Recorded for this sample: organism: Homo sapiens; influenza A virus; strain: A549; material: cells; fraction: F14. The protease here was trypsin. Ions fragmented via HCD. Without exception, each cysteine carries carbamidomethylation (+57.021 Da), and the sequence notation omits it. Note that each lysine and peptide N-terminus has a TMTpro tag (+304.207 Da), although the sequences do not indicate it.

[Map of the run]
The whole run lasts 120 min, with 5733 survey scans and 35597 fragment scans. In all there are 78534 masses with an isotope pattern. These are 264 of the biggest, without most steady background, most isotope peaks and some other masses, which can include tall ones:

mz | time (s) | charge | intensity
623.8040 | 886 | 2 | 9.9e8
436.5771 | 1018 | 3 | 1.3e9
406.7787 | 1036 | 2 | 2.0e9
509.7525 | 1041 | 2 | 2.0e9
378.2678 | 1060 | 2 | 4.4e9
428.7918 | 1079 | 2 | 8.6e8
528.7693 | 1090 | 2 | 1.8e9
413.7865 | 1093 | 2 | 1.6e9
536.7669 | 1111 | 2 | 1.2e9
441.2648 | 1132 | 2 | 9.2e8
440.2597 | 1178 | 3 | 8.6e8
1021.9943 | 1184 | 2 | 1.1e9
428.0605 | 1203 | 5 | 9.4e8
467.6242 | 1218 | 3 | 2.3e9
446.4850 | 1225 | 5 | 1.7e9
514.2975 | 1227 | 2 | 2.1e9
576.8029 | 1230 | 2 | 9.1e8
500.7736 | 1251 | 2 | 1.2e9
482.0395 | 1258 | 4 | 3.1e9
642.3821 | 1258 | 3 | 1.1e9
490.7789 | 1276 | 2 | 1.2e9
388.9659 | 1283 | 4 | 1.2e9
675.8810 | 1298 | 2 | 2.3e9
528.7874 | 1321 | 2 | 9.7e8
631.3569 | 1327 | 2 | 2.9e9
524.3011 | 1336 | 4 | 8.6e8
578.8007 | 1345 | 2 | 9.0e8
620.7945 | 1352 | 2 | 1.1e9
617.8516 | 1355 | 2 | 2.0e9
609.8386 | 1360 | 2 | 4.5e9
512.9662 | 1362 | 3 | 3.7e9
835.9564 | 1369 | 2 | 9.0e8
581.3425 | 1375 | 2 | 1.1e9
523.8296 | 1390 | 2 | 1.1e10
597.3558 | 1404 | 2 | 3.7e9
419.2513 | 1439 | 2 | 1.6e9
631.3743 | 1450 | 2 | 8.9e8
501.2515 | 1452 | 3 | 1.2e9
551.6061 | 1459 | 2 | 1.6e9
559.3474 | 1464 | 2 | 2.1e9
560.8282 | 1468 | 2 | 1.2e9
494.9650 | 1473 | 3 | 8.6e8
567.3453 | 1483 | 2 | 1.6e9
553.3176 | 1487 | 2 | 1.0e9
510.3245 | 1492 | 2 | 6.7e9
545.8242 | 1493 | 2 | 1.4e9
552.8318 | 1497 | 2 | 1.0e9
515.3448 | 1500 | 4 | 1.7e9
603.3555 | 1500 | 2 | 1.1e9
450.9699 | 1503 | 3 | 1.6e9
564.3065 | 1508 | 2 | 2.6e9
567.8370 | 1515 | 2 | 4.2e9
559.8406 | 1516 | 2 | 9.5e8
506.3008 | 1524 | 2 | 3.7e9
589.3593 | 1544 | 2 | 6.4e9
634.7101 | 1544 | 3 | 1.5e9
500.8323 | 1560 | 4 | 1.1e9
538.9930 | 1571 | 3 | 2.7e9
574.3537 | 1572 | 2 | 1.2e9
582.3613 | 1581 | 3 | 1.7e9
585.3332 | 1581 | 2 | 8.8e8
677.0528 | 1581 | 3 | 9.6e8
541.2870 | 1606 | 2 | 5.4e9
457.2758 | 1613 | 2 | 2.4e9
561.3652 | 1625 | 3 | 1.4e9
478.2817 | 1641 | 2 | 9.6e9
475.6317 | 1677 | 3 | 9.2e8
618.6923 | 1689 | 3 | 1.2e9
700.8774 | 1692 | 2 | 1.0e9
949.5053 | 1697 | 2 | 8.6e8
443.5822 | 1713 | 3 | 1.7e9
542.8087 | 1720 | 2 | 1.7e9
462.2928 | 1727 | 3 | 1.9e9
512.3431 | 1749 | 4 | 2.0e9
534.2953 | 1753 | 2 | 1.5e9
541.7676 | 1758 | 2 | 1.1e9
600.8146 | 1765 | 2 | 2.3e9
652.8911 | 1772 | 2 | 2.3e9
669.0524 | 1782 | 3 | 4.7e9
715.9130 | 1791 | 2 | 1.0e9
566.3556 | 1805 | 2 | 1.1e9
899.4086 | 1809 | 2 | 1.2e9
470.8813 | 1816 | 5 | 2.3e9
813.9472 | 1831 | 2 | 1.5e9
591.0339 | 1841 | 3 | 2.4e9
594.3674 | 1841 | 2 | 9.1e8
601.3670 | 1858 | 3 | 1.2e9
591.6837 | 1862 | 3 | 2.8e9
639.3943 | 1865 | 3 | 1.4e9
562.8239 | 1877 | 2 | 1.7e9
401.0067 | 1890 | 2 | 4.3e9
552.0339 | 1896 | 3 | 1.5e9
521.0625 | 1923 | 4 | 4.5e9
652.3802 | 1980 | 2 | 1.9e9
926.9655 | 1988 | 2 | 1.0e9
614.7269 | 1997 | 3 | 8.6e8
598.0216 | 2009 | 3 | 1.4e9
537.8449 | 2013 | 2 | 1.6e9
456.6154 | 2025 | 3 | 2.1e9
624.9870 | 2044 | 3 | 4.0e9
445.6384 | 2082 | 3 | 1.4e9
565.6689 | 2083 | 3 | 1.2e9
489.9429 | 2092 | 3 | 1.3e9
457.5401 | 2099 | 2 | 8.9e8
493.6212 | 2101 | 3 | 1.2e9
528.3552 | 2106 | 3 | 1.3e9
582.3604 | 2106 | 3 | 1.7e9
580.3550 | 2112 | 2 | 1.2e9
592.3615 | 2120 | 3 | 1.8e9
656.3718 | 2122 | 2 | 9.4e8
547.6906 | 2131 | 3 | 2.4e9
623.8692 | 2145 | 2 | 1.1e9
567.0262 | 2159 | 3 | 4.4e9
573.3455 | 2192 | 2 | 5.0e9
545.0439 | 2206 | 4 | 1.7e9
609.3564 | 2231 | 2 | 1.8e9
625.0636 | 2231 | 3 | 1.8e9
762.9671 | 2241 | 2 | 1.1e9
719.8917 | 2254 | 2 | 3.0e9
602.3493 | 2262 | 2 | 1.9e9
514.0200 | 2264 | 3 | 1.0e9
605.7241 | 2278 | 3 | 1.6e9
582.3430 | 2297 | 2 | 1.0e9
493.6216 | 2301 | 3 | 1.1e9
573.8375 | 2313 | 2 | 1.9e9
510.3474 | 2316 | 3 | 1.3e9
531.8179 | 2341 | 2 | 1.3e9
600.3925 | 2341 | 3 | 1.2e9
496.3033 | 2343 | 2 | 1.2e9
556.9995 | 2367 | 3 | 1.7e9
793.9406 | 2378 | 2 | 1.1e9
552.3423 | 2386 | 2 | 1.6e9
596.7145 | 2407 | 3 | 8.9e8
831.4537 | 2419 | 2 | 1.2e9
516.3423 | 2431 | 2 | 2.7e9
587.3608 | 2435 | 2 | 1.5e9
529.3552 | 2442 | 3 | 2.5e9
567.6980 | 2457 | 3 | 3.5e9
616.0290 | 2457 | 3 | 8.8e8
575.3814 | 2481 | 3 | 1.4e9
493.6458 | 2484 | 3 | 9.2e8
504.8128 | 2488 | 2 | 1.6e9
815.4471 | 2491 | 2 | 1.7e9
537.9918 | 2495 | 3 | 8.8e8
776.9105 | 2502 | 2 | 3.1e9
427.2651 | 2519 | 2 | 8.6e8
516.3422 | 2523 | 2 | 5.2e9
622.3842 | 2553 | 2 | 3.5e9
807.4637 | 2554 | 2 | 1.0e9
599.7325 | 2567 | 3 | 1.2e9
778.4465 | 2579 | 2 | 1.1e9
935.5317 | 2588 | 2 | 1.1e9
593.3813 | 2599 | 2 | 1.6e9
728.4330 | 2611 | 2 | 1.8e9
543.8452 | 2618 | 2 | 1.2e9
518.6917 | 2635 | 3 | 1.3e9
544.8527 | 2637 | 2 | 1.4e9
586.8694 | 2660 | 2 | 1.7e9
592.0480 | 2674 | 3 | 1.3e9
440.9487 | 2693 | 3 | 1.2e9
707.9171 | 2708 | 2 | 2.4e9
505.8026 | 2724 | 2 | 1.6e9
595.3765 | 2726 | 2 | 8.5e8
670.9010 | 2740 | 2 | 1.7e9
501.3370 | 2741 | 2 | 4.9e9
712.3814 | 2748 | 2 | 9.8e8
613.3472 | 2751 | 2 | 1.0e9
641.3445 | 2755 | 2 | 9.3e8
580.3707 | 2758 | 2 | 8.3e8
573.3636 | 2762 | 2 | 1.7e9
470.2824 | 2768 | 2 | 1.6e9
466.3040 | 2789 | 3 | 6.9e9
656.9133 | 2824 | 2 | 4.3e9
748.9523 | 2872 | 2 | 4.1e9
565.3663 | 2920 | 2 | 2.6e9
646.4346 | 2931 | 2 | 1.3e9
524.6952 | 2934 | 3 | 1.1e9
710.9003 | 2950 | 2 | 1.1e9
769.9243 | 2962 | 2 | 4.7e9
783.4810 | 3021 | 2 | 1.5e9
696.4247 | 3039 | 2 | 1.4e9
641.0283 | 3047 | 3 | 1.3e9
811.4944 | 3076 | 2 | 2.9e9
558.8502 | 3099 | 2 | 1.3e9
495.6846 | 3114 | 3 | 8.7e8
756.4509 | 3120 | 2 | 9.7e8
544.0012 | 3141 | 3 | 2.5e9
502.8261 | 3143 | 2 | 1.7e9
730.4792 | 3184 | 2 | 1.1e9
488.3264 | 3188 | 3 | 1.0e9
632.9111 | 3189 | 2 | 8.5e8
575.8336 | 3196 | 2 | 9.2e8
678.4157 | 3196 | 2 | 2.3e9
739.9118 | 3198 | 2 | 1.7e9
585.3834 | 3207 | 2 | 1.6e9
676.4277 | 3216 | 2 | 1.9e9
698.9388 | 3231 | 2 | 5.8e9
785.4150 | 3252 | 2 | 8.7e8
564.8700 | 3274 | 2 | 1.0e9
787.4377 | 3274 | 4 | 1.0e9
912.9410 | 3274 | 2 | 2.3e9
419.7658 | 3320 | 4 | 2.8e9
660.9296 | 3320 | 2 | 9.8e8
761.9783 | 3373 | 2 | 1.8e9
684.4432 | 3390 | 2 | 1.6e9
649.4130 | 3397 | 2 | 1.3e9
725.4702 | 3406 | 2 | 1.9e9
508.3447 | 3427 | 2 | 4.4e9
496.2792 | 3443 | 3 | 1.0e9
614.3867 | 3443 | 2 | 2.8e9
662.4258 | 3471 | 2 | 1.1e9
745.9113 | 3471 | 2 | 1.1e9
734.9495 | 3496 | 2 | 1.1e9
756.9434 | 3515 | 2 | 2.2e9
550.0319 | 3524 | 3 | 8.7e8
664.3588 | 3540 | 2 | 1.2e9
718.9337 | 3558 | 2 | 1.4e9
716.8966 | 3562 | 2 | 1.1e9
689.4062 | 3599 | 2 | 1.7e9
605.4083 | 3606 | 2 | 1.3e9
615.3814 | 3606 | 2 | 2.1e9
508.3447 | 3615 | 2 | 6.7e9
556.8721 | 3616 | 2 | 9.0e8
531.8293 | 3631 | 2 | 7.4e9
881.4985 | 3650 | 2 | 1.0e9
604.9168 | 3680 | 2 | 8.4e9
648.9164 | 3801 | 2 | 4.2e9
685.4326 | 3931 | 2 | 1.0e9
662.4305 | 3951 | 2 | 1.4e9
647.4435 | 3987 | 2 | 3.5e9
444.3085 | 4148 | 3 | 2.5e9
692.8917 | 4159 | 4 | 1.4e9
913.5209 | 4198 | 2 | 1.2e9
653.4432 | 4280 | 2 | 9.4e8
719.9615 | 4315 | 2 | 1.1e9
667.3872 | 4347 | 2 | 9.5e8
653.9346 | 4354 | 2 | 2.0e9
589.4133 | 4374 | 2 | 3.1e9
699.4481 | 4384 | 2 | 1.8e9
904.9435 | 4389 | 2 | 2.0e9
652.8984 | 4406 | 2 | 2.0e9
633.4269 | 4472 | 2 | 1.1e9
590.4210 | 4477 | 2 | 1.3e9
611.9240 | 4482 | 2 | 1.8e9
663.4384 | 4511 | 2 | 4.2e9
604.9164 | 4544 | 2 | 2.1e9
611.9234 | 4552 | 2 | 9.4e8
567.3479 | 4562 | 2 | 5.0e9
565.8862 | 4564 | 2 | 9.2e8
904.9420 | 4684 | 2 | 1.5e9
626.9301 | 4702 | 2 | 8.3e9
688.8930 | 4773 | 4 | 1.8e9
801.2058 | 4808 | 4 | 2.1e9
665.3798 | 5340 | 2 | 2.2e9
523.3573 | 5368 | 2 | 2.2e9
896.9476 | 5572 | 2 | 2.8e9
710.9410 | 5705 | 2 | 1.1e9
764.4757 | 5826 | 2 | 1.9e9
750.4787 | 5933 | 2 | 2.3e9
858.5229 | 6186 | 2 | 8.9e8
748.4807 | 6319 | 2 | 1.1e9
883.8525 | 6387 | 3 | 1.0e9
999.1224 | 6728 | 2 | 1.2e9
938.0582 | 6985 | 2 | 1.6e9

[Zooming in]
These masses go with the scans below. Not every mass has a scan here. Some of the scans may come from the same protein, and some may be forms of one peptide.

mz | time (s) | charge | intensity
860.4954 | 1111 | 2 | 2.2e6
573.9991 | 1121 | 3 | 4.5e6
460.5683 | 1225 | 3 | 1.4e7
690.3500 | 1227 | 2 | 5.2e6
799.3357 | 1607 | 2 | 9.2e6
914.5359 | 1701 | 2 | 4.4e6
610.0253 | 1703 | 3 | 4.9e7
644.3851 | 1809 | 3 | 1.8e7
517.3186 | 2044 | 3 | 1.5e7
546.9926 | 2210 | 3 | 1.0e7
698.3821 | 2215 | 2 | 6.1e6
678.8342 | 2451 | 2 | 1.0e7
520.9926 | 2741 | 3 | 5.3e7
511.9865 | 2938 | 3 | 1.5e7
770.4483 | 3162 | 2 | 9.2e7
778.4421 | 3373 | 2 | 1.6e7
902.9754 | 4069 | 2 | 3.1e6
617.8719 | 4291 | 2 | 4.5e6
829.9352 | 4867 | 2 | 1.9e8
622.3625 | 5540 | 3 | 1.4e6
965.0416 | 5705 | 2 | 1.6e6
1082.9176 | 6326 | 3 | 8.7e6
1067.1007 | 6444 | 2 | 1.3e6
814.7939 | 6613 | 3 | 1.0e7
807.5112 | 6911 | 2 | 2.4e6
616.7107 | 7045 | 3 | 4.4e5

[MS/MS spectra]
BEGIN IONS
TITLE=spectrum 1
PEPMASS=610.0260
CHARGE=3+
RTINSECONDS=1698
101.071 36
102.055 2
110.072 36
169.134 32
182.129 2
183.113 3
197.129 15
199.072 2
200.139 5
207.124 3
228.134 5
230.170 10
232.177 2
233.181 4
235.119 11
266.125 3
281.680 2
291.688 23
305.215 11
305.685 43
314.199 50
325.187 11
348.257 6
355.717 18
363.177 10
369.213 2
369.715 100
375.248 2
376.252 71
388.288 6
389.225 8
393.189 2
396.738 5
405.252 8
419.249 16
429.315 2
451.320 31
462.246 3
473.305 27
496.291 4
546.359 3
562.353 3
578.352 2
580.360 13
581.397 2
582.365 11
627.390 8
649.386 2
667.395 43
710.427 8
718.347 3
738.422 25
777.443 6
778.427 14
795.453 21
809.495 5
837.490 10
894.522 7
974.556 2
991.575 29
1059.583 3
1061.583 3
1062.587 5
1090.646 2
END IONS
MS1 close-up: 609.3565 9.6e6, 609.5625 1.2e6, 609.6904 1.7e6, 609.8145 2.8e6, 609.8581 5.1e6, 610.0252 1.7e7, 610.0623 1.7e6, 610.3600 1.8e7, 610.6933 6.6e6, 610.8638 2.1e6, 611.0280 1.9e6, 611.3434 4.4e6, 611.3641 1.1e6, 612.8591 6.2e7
Candidates, best first:
  APHQVPVQSEK	confident, 99%
Source protein: Pre-mRNA cleavage complex 2 protein Pcf11 (PCF11, O94913)
Interpreted peaks:
y1: 451.320
y2: 580.360
y3: 667.395
y4: 795.453
y5: 894.522
y6: 991.575
y6++: 496.291
y7: 1090.646
b1: 376.252
b2: 473.305
b3++: 305.685
b4: 738.422
b4++: 369.715
b5: 837.490
b5++: 419.249
y2-H2O: 562.353
y2-H2O++: 281.680
y3-H2O: 649.386
y4-H2O: 777.443
y4-NH3: 778.427
y4-H2O++: 389.225
y6-NH3: 974.556
a1: 348.257
a3: 582.365
a4: 710.427
a5: 809.495
internal VP-CO: 169.134
internal VP: 197.129
internal QV-CO: 200.139
internal PH-CO: 207.124
internal QV: 228.134
internal PH: 235.119
internal HQ: 266.125
internal QVP: 325.187
internal PHQ: 363.177
internal PHQV: 462.246
Q immonium: 101.071
E immonium: 102.055
H immonium: 110.072
intact tag: 305.215

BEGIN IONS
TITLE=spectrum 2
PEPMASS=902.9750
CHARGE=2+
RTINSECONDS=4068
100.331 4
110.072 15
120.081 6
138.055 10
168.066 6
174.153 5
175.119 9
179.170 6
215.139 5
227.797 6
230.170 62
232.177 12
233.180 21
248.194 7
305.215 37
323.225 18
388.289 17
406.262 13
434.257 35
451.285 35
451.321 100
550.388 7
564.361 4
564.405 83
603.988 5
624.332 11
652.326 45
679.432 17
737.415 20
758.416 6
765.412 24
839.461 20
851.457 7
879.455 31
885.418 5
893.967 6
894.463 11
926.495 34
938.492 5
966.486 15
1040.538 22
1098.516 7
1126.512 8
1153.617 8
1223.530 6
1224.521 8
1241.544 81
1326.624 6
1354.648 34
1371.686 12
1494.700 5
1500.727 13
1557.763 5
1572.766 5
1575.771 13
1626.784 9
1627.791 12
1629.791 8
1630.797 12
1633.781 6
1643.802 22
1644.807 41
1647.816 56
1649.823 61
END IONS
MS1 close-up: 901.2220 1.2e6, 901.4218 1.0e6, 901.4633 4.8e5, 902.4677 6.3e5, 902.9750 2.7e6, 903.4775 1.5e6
Candidates, best first:
  EW(+31.99)LNSCDLK	fairly confident, 90%
Source protein: FACT complex subunit SPT16 (SUPT16H, Q9Y5B9)
Interpreted peaks:
y1: 451.321
y2: 564.405
y3: 679.432
y4: 839.461
y5: 926.495
y6: 1040.538
y7: 1153.617
y8: 1371.686
b1: 434.257
b2: 652.326
b3: 765.412
b4: 879.455
b5: 966.486
b6: 1126.512
b7: 1241.544
b7-H2O: 1223.530
b7-NH3: 1224.521
a1: 406.262
a2: 624.332
a3: 737.415
a4: 851.457
a5: 938.492
a6: 1098.516
precursor-H2O++: 893.967
precursor-NH3++: 894.463
intact tag: 305.215

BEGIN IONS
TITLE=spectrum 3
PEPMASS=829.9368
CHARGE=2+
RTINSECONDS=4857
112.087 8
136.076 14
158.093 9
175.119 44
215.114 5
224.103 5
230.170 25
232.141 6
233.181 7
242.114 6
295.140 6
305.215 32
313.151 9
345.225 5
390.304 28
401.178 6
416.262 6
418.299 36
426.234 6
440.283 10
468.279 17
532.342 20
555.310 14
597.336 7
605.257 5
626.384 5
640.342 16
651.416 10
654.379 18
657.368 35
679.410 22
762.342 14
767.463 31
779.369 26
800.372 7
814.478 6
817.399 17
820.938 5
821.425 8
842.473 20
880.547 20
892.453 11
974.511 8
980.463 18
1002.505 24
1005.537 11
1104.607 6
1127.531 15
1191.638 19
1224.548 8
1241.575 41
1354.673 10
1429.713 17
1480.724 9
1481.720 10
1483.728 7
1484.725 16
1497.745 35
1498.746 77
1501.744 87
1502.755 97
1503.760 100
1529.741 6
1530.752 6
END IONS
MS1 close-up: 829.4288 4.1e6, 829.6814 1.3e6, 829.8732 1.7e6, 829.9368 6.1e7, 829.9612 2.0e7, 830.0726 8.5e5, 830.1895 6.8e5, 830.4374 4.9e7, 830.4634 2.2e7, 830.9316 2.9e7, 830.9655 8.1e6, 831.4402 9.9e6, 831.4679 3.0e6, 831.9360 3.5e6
Candidates, best first:
  INFYCPGSALGR	confident, 99%
Source protein: FACT complex subunit SPT16 (SUPT16H, Q9Y5B9)
Interpreted peaks:
y1: 175.119
y2: 232.141
y3: 345.225
y4: 416.262
y7: 657.368
y8: 817.399
y9: 980.463
y10: 1127.531
y11: 1241.575
b1: 418.299
b2: 532.342
b3: 679.410
b4: 842.473
b5: 1002.505
y1-NH3: 158.093
y2-NH3: 215.114
y7-NH3: 640.342
y8-NH3: 800.372
y11-NH3: 1224.548
a1: 390.304
a3: 651.416
a4: 814.478
a5: 974.511
precursor-H2O++: 820.938
precursor-NH3++: 821.425
internal PGS-H2O: 224.103
internal PGS: 242.114
internal PGSA: 313.151
internal PGSAL: 426.234
R-NH3 immonium: 112.087
Y immonium: 136.076
intact tag: 305.215

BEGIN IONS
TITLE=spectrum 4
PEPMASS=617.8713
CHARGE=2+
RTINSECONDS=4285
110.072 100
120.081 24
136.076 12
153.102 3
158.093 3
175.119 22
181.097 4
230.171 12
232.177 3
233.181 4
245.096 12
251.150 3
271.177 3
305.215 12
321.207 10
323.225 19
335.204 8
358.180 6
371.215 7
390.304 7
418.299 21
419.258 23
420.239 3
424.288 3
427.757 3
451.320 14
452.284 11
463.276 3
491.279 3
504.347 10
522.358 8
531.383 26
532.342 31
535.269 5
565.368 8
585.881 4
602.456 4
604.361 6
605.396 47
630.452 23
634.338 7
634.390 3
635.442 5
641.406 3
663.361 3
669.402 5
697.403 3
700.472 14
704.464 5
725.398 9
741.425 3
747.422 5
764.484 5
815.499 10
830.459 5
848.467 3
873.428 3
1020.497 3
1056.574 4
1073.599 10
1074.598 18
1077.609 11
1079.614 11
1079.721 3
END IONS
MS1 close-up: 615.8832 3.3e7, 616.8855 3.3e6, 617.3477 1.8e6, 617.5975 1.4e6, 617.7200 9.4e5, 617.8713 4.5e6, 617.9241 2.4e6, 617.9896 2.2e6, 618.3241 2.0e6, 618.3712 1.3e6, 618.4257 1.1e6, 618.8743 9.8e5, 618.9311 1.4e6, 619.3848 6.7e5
Candidates, best first:
  DDVLTVIR	fairly confident, 90%
Source protein: E3 ubiquitin-protein ligase SH3RF1 (SH3RF1, Q7Z6J0)
Interpreted peaks:
y1: 175.119
y6: 700.472
y7: 815.499
b1: 420.239
b2: 535.269
b3: 634.338
b4: 747.422
b5: 848.467
y1-NH3: 158.093
y2-NH3: 271.177
b5-H2O: 830.459
intact tag: 305.215

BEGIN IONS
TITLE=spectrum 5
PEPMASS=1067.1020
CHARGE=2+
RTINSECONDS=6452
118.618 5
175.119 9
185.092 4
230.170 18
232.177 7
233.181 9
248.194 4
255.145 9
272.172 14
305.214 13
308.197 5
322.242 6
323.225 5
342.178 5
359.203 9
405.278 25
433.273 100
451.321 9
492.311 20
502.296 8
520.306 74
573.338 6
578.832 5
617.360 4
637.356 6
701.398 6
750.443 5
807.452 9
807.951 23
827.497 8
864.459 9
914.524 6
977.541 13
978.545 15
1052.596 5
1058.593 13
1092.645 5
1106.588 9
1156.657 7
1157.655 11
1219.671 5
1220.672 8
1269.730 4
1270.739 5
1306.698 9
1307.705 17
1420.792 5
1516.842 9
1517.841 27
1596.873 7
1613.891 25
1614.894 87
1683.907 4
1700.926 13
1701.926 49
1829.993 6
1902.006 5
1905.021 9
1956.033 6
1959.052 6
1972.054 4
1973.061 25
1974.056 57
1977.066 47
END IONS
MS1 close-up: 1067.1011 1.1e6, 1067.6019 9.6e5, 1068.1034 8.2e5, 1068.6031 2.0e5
Candidates, best first:
  QSPPLSLEIYQTLSPR	confident, 99%
Source protein: Stromal interaction molecule 2 (STIM2, Q9P246)
Interpreted peaks:
y1: 175.119
y2: 272.172
y3: 359.203
y5: 573.338
y6: 701.398
y7: 864.459
y8: 977.541
y9: 1106.588
y10: 1219.671
y11: 1306.698
y13: 1516.842
y14: 1613.891
y14++: 807.452
y15: 1700.926
b1: 433.273
b2: 520.306
b3: 617.360
b5: 827.497
b6: 914.524
b8: 1156.657
b9: 1269.730
y2-NH3: 255.145
y3-NH3: 342.178
y14-NH3: 1596.873
y15-NH3: 1683.907
b2-H2O: 502.296
a1: 405.278
a2: 492.311
precursor-NH3++: 1058.593
internal SP: 185.092
internal PPL: 308.197
internal PPLSLE: 637.356
intact tag: 305.214
y8 isotope: 978.545
b9 isotope: 1270.739

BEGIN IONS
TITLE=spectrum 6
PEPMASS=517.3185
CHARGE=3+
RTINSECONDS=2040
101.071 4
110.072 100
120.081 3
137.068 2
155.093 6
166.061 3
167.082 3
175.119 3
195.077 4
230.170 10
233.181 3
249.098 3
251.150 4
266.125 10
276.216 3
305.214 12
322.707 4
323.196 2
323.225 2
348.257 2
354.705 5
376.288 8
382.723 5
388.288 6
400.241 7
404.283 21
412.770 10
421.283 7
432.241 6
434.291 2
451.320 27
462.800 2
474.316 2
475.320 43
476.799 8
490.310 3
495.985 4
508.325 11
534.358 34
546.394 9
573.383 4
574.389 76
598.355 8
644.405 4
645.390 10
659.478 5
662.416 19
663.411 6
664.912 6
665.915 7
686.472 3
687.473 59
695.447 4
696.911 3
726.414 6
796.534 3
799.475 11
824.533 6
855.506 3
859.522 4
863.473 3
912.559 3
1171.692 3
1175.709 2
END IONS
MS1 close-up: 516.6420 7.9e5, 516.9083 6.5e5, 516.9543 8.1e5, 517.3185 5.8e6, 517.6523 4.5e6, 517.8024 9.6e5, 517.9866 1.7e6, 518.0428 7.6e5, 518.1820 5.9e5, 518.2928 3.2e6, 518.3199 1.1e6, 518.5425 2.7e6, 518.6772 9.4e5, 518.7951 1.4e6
Candidates, best first:
  VAVIHQM(+15.99)K	confident, 99%
Source protein: Elongation factor-like GTPase 1 (EFL1, Q7Z2Z2)
Interpreted peaks:
y1: 451.320
y2: 598.355
y3: 726.414
y4: 863.473
y4++: 432.241
b1: 404.283
b2: 475.320
b3: 574.389
b4: 687.473
b5: 824.533
b5++: 412.770
b6++: 476.799
y1-NH3: 434.291
y2-CH4SO: 534.358
y3-CH4SO: 662.416
y4-CH4SO: 799.475
y4-CH4SO++: 400.241
y5-CH4SO: 912.559
a1: 376.288
a3: 546.394
a4: 659.478
a5: 796.534
precursor-CH4SO+++: 495.985
internal IH: 251.150
internal HQ: 266.125
Q immonium: 101.071
H immonium: 110.072
intact tag: 305.214

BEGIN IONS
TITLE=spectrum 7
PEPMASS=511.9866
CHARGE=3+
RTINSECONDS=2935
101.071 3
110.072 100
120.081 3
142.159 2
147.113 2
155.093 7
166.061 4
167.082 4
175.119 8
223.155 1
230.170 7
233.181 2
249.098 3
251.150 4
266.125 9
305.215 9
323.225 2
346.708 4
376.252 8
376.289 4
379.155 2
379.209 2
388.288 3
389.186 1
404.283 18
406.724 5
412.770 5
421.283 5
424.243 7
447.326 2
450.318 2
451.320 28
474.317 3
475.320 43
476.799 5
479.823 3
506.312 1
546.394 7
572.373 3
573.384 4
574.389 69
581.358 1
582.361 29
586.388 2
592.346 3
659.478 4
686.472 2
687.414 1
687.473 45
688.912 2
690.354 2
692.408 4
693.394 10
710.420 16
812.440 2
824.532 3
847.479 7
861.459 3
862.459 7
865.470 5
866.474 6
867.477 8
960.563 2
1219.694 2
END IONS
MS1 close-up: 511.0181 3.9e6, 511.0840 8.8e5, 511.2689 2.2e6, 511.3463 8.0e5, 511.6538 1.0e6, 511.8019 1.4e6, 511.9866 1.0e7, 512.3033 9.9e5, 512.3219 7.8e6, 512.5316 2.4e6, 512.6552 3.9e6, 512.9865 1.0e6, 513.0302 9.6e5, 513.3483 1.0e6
Against scan 6, this peptide measures about 16.00 Da lighter. Recurring here: scan 6's b1, b2, b3, b4, b5, b5++, b6++ and y1. Moved by the same mass, divided by the ion's charge: that scan's y2 to 582.361, y3 to 710.420, y4 to 847.479, y4++ to 424.243.
Candidates, best first:
  VAVIHQMK	confident, 99%
Source protein: Elongation factor-like GTPase 1 (EFL1, Q7Z2Z2)
Interpreted peaks:
y1: 451.320
y2: 582.361
y3: 710.420
y4: 847.479
y4++: 424.243
y5: 960.563
b1: 404.283
b2: 475.320
b3: 574.389
b4: 687.473
b5: 824.532
b5++: 412.770
b6++: 476.799
y3-H2O: 692.408
y3-NH3: 693.394
a1: 376.289
a2: 447.326
a3: 546.394
a4: 659.478
precursor-NH3+++: 506.312
internal IH-CO: 223.155
internal IH: 251.150
internal HQ: 266.125
internal IHQ: 379.209
Q immonium: 101.071
H immonium: 110.072
intact tag: 305.215

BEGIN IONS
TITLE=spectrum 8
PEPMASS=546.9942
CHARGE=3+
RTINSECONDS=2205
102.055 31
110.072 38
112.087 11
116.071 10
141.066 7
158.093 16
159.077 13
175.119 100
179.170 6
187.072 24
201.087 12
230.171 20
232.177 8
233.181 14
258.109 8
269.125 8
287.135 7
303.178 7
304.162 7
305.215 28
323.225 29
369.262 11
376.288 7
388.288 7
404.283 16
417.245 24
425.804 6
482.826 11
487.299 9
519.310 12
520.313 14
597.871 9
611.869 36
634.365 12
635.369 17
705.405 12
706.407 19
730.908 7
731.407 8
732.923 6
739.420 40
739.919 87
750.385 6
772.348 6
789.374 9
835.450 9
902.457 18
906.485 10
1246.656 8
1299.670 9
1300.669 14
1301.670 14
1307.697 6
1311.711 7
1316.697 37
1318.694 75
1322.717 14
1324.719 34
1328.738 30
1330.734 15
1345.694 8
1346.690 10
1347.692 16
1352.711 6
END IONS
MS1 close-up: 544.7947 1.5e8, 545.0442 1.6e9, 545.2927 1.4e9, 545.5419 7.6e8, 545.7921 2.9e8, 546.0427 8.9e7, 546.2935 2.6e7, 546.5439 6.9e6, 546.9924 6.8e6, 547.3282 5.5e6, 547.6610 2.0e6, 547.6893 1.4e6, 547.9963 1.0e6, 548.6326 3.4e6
Candidates, best first:
  KLNEEIER	confident, 99%
Source protein: Serine/threonine-protein kinase MRCK beta (CDC42BPB, Q9Y5S2)
Interpreted peaks:
y1: 175.119
y2: 304.162
y3: 417.245
y6: 789.374
y7: 902.457
b1++: 369.262
b2++: 425.804
b3++: 482.826
b5++: 611.869
y1-NH3: 158.093
y2-NH3: 287.135
y6-NH3: 772.348
E immonium: 102.055
R-NH3 immonium: 112.087
intact tag: 305.215

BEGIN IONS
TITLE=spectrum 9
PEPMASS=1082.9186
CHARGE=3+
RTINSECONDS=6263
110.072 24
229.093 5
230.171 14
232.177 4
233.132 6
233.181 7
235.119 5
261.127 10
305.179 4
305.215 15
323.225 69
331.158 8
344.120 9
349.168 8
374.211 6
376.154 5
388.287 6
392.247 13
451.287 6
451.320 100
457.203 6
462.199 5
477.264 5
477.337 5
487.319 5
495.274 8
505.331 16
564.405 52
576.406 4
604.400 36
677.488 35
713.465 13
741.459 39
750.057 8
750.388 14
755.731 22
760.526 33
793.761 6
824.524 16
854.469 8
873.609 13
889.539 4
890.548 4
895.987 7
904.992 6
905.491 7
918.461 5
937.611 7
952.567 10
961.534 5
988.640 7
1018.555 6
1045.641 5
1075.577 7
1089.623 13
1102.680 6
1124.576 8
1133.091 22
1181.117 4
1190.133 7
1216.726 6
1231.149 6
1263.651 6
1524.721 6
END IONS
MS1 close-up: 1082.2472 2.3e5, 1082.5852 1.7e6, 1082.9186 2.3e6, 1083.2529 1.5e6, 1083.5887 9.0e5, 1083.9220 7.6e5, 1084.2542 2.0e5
Candidates, best first: unknown

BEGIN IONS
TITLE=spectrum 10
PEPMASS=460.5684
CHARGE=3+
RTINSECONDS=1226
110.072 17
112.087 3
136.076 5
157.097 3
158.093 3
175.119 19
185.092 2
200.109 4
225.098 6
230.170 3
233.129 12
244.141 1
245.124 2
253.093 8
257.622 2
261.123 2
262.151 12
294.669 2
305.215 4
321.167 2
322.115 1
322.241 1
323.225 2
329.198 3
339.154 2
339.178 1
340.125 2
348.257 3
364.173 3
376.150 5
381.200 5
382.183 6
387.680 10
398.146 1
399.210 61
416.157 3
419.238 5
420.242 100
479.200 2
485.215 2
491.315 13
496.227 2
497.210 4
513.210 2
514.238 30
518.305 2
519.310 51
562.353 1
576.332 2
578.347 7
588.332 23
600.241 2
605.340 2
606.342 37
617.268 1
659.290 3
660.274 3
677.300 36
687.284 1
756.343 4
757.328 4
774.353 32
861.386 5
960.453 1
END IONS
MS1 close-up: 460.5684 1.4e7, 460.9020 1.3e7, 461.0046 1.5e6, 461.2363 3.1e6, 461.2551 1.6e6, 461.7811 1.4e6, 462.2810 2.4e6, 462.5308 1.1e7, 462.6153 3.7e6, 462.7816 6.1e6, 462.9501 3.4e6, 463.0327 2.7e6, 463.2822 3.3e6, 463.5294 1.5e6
Candidates, best first:
  DVSPYDHSR	confident, 99%
Source protein: Tyrosine-protein phosphatase non-receptor type 2 (PTPN2, P17706)
Interpreted peaks:
y1: 175.119
y2: 262.151
y3: 399.210
y3++: 200.109
y4: 514.238
y4++: 257.622
y5: 677.300
y5++: 339.154
y6: 774.353
y6++: 387.680
y7: 861.386
y8: 960.453
b1: 420.242
b2: 519.310
b3: 606.342
y1-NH3: 158.093
y2-H2O: 244.141
y2-NH3: 245.124
y3-H2O: 381.200
y3-NH3: 382.183
y4-H2O: 496.227
y4-NH3: 497.210
y5-H2O: 659.290
y5-NH3: 660.274
y6-H2O: 756.343
y6-NH3: 757.328
b3-H2O: 588.332
a2: 491.315
a3: 578.347
internal SP-CO: 157.097
internal SP: 185.092
internal HS: 225.098
internal PY-CO: 233.129
internal DH: 253.093
internal PY: 261.123
internal DHS-H2O: 322.115
internal DHS: 340.125
internal PYD: 376.150
internal YDH: 416.157
internal PYDH: 513.210
internal PYDHS: 600.241
H immonium: 110.072
R-NH3 immonium: 112.087
Y immonium: 136.076
intact tag: 305.215

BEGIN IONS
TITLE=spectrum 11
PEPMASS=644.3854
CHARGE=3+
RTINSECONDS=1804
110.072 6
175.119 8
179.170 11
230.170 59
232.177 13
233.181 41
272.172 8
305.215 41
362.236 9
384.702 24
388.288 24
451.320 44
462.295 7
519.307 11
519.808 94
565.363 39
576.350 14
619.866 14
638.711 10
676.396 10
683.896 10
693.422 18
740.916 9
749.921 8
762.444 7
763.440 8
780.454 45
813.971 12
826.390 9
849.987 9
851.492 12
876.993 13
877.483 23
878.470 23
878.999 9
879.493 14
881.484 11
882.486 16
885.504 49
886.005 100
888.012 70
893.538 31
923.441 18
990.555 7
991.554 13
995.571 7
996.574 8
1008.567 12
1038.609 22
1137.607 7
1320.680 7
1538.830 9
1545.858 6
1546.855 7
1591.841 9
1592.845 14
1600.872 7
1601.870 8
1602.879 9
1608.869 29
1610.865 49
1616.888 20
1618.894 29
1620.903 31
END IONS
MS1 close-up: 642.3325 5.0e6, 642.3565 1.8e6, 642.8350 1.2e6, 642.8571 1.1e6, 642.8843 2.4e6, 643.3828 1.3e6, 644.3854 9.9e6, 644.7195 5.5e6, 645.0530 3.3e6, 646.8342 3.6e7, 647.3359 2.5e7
Candidates, best first:
  GKEDISQNK	confident, 99%
Source protein: Oxysterol-binding protein-related protein 8 (OSBPL8, Q9BZF1)
Interpreted peaks:
y1: 451.320
y2: 565.363
y3: 693.422
y4: 780.454
y5: 893.538
y6: 1008.567
y7: 1137.607
b1: 362.236
b3++: 462.295
b4: 1038.609
b4++: 519.808
b5++: 576.350
b6++: 619.866
b7++: 683.896
b8++: 740.916
y3-NH3: 676.396
y4-H2O: 762.444
y6-H2O: 990.555
precursor-NH3+++: 638.711
intact tag: 305.215

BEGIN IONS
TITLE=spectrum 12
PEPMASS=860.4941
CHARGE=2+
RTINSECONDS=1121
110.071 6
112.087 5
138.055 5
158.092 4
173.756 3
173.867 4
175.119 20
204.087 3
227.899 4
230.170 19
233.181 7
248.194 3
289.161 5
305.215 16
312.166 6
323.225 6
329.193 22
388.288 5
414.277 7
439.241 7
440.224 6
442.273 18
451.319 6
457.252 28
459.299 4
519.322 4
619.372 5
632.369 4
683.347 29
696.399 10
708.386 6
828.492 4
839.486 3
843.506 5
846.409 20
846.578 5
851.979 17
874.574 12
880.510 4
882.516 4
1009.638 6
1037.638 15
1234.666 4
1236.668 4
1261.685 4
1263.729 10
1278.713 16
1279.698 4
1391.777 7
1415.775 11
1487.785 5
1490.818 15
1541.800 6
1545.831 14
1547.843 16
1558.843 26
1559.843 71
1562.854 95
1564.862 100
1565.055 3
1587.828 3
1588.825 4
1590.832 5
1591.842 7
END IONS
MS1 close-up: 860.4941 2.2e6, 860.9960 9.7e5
Candidates, best first:
  HKYPEQPGR	confident, 99%
Source protein: Retinoic acid receptor RXR-alpha (RXRA, P19793)
Interpreted peaks:
y1: 175.119
y3: 329.193
y4: 457.252
y6: 683.347
y7: 846.409
y8: 1278.713
b1: 442.273
b2: 874.574
b3: 1037.638
b5: 1263.729
b5++: 632.369
b6++: 696.399
y1-NH3: 158.092
y3-NH3: 312.166
y4-H2O: 439.241
y4-NH3: 440.224
y8-NH3: 1261.685
a1: 414.277
a2: 846.578
a3: 1009.638
precursor-NH3++: 851.979
H immonium: 110.071
R-NH3 immonium: 112.087
intact tag: 305.215

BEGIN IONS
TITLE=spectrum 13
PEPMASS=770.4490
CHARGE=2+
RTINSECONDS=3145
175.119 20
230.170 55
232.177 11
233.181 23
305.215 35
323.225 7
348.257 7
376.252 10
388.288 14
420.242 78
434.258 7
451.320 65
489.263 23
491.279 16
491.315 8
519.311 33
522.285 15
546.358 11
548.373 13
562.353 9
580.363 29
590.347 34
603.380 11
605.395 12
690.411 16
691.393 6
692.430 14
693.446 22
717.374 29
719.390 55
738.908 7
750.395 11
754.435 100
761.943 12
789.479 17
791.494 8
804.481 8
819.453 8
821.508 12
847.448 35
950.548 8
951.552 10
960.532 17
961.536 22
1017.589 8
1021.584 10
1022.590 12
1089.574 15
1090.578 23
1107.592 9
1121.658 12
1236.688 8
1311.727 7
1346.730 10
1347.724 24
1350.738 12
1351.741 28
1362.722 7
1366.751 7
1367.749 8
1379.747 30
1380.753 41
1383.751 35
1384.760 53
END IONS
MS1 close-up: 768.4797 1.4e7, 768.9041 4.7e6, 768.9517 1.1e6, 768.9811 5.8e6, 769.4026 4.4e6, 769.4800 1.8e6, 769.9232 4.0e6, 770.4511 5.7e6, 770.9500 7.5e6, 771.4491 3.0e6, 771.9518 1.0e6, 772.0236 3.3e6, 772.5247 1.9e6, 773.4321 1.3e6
Candidates, best first:
  DVAEQLEK	confident, 99%
Source protein: Dolichol-phosphate mannosyltransferase subunit 1 (DPM1, O60762)
Interpreted peaks:
y1: 451.320
y2: 580.363
y3: 693.446
y4: 821.508
y5: 950.548
y6: 1021.584
b1: 420.242
b2: 519.311
b3: 590.347
b4: 719.390
b5: 847.448
b6: 960.532
b7: 1089.574
y4-NH3: 804.481
a2: 491.315
a3: 562.353
a4: 691.393
a5: 819.453
intact tag: 305.215
y5 isotope: 951.552
y6 isotope: 1022.590

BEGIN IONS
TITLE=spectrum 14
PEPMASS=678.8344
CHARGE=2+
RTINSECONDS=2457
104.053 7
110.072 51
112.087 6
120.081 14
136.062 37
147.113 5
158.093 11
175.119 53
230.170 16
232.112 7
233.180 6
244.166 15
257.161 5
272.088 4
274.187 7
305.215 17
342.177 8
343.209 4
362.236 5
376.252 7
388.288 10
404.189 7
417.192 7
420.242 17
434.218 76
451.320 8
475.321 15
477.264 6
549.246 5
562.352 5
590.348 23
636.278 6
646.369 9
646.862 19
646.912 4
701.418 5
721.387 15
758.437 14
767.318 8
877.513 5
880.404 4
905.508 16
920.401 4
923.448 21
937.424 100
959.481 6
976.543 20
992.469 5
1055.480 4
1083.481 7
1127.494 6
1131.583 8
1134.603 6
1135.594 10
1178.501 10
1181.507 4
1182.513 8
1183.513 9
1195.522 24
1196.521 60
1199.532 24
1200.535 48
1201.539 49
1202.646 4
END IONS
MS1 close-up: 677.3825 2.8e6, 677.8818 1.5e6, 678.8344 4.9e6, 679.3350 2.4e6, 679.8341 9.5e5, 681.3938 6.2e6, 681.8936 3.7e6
Candidates, best first:
  DGLMSDCVR	confident, 99%
Source protein: Torsin-3A (TOR3A, Q9H497)
Interpreted peaks:
y1: 175.119
y2: 274.187
y3: 434.218
y4: 549.246
y5: 636.278
y6: 767.318
y7: 880.404
y8: 937.424
b1: 420.242
b2: 477.264
b3: 590.348
b4: 721.387
b6: 923.448
b7: 1083.481
y1-NH3: 158.093
y2-NH3: 257.161
y3-NH3: 417.192
y8-NH3: 920.401
a3: 562.352
a7: 1055.480
M immonium: 104.053
R-NH3 immonium: 112.087
intact tag: 305.215

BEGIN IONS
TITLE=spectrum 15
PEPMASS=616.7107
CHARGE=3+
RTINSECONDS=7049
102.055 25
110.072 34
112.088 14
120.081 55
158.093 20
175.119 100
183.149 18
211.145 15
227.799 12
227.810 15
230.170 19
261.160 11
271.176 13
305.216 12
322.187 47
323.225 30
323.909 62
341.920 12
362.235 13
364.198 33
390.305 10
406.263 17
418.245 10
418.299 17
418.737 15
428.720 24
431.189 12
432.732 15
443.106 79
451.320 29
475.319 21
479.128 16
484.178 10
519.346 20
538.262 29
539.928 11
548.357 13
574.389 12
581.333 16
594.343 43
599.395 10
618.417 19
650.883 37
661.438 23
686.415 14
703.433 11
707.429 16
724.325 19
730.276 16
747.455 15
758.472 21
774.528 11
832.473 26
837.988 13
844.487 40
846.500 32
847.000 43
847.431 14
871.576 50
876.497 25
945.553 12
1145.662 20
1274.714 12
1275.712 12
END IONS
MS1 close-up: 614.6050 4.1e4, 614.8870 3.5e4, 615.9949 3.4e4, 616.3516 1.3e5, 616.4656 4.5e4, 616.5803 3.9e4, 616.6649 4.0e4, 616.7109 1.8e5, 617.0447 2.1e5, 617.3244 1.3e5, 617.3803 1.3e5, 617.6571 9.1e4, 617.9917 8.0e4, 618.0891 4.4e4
Candidates, best first: no reliable match

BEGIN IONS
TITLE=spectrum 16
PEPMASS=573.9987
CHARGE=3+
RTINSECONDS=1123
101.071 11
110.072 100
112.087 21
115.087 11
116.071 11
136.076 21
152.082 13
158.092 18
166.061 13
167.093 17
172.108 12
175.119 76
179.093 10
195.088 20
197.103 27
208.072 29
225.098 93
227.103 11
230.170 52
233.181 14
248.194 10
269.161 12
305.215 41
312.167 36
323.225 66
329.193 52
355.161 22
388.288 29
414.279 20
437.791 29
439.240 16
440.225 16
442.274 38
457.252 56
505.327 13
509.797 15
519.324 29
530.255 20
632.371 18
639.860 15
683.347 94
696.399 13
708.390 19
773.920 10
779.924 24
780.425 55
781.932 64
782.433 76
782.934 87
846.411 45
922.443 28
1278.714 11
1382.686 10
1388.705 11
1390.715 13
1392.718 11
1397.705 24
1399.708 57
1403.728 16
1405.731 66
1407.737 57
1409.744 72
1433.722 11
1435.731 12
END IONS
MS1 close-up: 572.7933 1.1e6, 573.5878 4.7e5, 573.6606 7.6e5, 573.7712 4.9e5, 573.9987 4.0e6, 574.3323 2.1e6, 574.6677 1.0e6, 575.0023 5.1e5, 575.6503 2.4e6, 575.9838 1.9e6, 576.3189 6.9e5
The same neutral mass as scan 12, at another charge and at about the same time. Shared peaks include that scan's b5++, b6++, y1, y3, y4, y6, y7 and y8.
Candidates, best first:
  HKYPEQPGR	confident, 99%
Source protein: Retinoic acid receptor RXR-alpha (RXRA, P19793)
Interpreted peaks:
y1: 175.119
y3: 329.193
y4: 457.252
y6: 683.347
y7: 846.411
y8: 1278.714
y8++: 639.860
b1: 442.274
b2++: 437.791
b3++: 519.324
b5++: 632.371
b6++: 696.399
y1-NH3: 158.092
y3-NH3: 312.167
y4-H2O: 439.240
y4-NH3: 440.225
a1: 414.279
internal PEQ: 355.161
Q immonium: 101.071
H immonium: 110.072
R-NH3 immonium: 112.087
Y immonium: 136.076
intact tag: 305.215

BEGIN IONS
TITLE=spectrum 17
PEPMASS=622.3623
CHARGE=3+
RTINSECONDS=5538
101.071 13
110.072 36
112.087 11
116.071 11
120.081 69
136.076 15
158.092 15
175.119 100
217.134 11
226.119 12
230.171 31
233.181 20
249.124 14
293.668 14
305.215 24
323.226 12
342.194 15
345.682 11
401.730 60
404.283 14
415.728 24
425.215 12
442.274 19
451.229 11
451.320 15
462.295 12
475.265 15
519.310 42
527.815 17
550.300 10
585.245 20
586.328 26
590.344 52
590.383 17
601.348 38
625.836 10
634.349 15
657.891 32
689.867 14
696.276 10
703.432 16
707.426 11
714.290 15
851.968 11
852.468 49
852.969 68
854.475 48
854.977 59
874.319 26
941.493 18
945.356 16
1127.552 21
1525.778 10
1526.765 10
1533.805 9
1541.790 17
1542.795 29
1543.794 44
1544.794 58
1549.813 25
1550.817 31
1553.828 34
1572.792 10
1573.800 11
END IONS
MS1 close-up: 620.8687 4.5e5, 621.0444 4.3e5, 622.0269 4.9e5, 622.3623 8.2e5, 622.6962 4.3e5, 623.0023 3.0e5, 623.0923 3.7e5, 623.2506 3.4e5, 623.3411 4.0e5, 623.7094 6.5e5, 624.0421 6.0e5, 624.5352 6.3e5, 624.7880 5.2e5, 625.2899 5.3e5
Candidates, best first:
  KGEMFLVFER selected as M+1	confident, 99%
Source protein: E3 ubiquitin-protein ligase SH3RF1 (SH3RF1, Q7Z6J0)
Interpreted peaks:
y1: 175.119
y3: 451.229
y3++: 226.119
y4: 550.300
y7: 941.493
y9: 1127.552
b3++: 462.295
b4++: 527.815
b5++: 601.348
b6++: 657.891
b7++: 707.426
y1-NH3: 158.092
R-NH3 immonium: 112.087
F immonium: 120.081
intact tag: 305.215

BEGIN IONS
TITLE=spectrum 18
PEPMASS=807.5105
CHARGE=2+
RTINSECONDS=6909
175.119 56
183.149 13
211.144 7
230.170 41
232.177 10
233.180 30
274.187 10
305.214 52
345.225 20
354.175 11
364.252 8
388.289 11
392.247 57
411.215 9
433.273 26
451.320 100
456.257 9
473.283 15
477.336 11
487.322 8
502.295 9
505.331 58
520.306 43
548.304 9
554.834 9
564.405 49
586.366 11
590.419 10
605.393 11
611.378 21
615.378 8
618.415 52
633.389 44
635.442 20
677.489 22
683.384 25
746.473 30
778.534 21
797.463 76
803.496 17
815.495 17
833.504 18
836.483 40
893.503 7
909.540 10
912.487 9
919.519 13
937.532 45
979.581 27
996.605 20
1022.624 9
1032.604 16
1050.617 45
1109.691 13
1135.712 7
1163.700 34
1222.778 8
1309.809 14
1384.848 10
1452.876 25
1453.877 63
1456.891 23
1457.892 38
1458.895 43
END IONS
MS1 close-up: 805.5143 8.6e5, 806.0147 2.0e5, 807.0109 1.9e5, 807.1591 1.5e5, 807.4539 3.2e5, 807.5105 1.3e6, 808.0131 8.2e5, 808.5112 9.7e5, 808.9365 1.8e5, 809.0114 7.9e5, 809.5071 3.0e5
Candidates, best first:
  SLIW(+31.99)TLLK	fairly confident, 90%
Source protein: Oxysterol-binding protein-related protein 8 (OSBPL8, Q9BZF1)
Interpreted peaks:
y1: 451.320
y2: 564.405
y3: 677.489
y4: 778.534
y5: 996.605
y6: 1109.691
y7: 1222.778
b1: 392.247
b2: 505.331
b3: 618.415
b4: 836.483
b5: 937.532
b6: 1050.617
b7: 1163.700
y5-NH3: 979.581
b2-H2O: 487.322
b5-H2O: 919.519
b6-H2O: 1032.604
a1: 364.252
a2: 477.336
a3: 590.419
a5: 909.540
a6: 1022.624
a7: 1135.712
intact tag: 305.214

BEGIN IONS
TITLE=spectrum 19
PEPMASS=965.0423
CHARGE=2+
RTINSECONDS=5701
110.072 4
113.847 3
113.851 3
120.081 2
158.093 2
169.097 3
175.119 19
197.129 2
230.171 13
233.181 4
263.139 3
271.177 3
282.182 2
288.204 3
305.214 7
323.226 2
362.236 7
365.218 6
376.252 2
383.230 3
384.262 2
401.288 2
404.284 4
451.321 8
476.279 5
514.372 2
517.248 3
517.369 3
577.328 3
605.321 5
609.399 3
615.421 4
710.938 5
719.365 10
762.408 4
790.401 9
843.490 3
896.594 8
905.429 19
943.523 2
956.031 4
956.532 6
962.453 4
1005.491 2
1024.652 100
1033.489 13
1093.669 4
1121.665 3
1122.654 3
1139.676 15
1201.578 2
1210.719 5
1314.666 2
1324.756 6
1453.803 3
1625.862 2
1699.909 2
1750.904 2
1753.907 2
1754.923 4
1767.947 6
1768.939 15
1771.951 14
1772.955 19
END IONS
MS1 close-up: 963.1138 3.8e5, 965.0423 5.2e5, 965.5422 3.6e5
Candidates, best first:
  GNENAN(+0.98)GAPAITLLIR	confident, 99%
Source protein: FACT complex subunit SPT16 (SUPT16H, Q9Y5B9)
Interpreted peaks:
y1: 175.119
y2: 288.204
y3: 401.288
y4: 514.372
y5: 615.421
y8: 896.594
y10: 1024.652
y11: 1139.676
y12: 1210.719
y13: 1324.756
y14: 1453.803
b1: 362.236
b2: 476.279
b3: 605.321
b4: 719.365
b5: 790.401
b6: 905.429
b7: 962.453
b8: 1033.489
b10: 1201.578
b11: 1314.666
y1-NH3: 158.093
y2-NH3: 271.177
y3-NH3: 384.262
y11-H2O: 1121.665
y11-NH3: 1122.654
a3: 577.328
a5: 762.408
a8: 1005.491
precursor-H2O++: 956.031
precursor-NH3++: 956.532
internal AP: 169.097
internal PAI: 282.182
internal PAIT: 383.230
internal PAITLL: 609.399
intact tag: 305.214

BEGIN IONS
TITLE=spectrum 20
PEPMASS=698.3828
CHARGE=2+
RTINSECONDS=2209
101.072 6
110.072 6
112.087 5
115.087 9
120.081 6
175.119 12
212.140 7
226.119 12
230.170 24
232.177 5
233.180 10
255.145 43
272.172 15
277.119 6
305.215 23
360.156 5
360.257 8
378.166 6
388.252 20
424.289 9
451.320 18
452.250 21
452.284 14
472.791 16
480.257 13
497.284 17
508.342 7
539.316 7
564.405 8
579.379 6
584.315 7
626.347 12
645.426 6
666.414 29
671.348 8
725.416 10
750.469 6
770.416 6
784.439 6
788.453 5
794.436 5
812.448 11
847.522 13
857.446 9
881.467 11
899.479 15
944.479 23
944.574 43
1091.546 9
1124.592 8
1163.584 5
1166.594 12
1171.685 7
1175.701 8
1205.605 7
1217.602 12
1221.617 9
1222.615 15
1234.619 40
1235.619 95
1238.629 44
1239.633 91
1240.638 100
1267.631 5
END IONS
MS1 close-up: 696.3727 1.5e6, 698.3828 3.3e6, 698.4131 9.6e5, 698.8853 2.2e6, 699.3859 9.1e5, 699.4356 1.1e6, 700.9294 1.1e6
Candidates, best first:
  FSSVSSPQPR	confident, 99%
Source protein: NHS-like protein 3 (NHSL3, Q9P206)
Interpreted peaks:
y1: 175.119
y2: 272.172
y4: 497.284
y5: 584.315
y6: 671.348
y7: 770.416
y8: 857.446
y9: 944.479
b1: 452.284
b2: 539.316
b3: 626.347
b4: 725.416
b5: 812.448
b6: 899.479
b8: 1124.592
y2-NH3: 255.145
y4-NH3: 480.257
b5-H2O: 794.436
b6-H2O: 881.467
a1: 424.289
Q immonium: 101.072
R-NH3 immonium: 112.087
F immonium: 120.081
intact tag: 305.215

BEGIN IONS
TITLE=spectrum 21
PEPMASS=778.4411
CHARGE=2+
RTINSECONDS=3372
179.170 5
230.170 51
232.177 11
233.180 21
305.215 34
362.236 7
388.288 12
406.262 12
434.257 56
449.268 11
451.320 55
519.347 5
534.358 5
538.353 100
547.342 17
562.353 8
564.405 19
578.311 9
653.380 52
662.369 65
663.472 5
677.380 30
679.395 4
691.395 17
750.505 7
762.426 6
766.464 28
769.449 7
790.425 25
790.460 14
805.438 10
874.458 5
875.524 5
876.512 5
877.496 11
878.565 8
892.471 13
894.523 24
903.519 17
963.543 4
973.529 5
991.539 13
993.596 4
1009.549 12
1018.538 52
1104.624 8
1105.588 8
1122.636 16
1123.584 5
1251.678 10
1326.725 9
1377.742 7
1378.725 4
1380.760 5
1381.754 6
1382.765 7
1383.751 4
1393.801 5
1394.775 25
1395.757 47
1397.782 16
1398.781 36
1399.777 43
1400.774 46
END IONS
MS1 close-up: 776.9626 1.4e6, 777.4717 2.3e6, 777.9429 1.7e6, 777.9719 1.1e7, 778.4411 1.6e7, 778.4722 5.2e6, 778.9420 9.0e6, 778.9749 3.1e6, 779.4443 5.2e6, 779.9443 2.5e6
Candidates, best first:
  ELDQLDSK	fairly confident, 90%
Source protein: Pre-mRNA cleavage complex 2 protein Pcf11 (PCF11, O94913)
Interpreted peaks:
y1: 451.320
y2: 538.353
y3: 653.380
y4: 766.464
y5: 894.523
y6: 1009.549
y7: 1122.636
b1: 434.257
b2: 547.342
b3: 662.369
b4: 790.425
b5: 903.519
b6: 1018.538
y5-H2O: 876.512
y5-NH3: 877.496
y6-H2O: 991.539
y7-H2O: 1104.624
a1: 406.262
a2: 519.347
intact tag: 305.215
Probable co-eluting peptide: GSIDQSVLK [z=2] - b2 449.268, b3 562.353, y2 564.405, y3 663.472, b4 677.380, y4 750.505, b5 805.438, y5 878.565, b6 892.471, y6 993.596

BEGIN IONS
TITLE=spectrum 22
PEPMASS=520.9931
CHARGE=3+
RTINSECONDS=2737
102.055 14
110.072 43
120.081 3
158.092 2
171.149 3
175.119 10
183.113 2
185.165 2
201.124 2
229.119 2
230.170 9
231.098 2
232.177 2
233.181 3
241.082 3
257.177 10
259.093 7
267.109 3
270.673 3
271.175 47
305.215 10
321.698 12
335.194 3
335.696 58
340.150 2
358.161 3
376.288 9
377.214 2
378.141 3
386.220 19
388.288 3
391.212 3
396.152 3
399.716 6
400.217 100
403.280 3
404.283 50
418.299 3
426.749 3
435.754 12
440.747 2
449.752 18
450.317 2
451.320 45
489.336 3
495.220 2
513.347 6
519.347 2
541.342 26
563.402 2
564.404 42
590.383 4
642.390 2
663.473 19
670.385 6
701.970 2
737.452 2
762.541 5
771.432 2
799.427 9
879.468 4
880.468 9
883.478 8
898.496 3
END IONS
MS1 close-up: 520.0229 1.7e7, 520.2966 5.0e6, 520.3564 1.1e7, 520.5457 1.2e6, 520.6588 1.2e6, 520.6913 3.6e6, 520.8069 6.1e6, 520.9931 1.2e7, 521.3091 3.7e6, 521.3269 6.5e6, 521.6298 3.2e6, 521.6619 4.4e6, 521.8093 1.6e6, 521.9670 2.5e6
Candidates, best first:
  VHEEVVLK	confident, 99%
Source protein: Pre-mRNA cleavage complex 2 protein Pcf11 (PCF11, O94913)
Interpreted peaks:
y1: 451.320
y2: 564.404
y3: 663.473
y4: 762.541
b1: 404.283
b2: 541.342
b2++: 271.175
b3: 670.385
b3++: 335.696
b4: 799.427
b4++: 400.217
b5: 898.496
b5++: 449.752
b4-H2O++: 391.212
b5-H2O++: 440.747
a1: 376.288
a2: 513.347
a3: 642.390
a4: 771.432
internal EV-CO: 201.124
internal EV: 229.119
internal EE-CO: 231.098
internal EE-H2O: 241.082
internal EE: 259.093
internal HE: 267.109
internal EEV-H2O: 340.150
internal EEV: 358.161
internal HEE-H2O: 378.141
internal HEE: 396.152
internal HEEV: 495.220
E immonium: 102.055
H immonium: 110.072
intact tag: 305.215

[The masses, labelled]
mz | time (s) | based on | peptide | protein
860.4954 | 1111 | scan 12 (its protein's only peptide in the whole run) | HKYPEQPGR | RXRA (rests on one peptide)
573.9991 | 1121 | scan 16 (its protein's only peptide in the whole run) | HKYPEQPGR | RXRA (rests on one peptide)
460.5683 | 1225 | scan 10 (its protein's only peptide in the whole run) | DVSPYDHSR | PTPN2 (rests on one peptide)
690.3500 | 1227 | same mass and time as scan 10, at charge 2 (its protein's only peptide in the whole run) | DVSPYDHSR | PTPN2 (rests on one peptide)
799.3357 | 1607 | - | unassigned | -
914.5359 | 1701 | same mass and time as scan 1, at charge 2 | APHQVPVQSEK | PCF11
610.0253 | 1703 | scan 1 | APHQVPVQSEK | PCF11
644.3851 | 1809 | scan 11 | GKEDISQNK | OSBPL8
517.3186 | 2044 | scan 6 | VAVIHQM(+15.99)K | EFL1
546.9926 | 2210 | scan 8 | KLNEEIER | CDC42BPB
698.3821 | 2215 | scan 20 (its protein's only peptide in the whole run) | FSSVSSPQPR | NHSL3 (rests on one peptide)
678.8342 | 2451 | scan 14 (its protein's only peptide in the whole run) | DGLMSDCVR | TOR3A (rests on one peptide)
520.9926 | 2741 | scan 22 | VHEEVVLK | PCF11
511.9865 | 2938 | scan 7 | VAVIHQMK | EFL1
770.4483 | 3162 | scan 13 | DVAEQLEK | DPM1
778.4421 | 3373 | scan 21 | ELDQLDSK | PCF11
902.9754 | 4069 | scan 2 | EW(+31.99)LNSCDLK | SUPT16H
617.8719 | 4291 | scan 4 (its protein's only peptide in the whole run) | DDVLTVIR | SH3RF1 (rests on one peptide)
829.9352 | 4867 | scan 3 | INFYCPGSALGR | SUPT16H
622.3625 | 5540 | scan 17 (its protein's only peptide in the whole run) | KGEMFLVFER selected as M+1 | SH3RF1 (rests on one peptide)
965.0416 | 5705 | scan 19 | GNENAN(+0.98)GAPAITLLIR | SUPT16H
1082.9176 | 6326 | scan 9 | unassigned | -
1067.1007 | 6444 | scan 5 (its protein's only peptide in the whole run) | QSPPLSLEIYQTLSPR | STIM2 (rests on one peptide)
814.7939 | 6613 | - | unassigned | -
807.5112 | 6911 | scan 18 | SLIW(+31.99)TLLK | OSBPL8
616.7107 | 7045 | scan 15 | unassigned | -

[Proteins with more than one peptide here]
- Scans 1, 21 and 22: 3 peptides of Pre-mRNA cleavage complex 2 protein Pcf11 (PCF11, O94913). These scans cover residues 268-278, 356-363 and 1412-1419 of its 1555 residues.
- Scans 2, 3 and 19: 3 peptides of FACT complex subunit SPT16 (SUPT16H, Q9Y5B9). These scans cover residues 93-108, 570-581 and 884-892 of its 1047 residues.
- Scans 4 and 17: 2 peptides of E3 ubiquitin-protein ligase SH3RF1 (SH3RF1, Q7Z6J0). These scans cover residues 224-231 and 468-477 of its 888 residues.
- Scans 11 and 18: 2 peptides of Oxysterol-binding protein-related protein 8 (OSBPL8, Q9BZF1). These scans cover residues 77-85 and 405-412 of its 889 residues.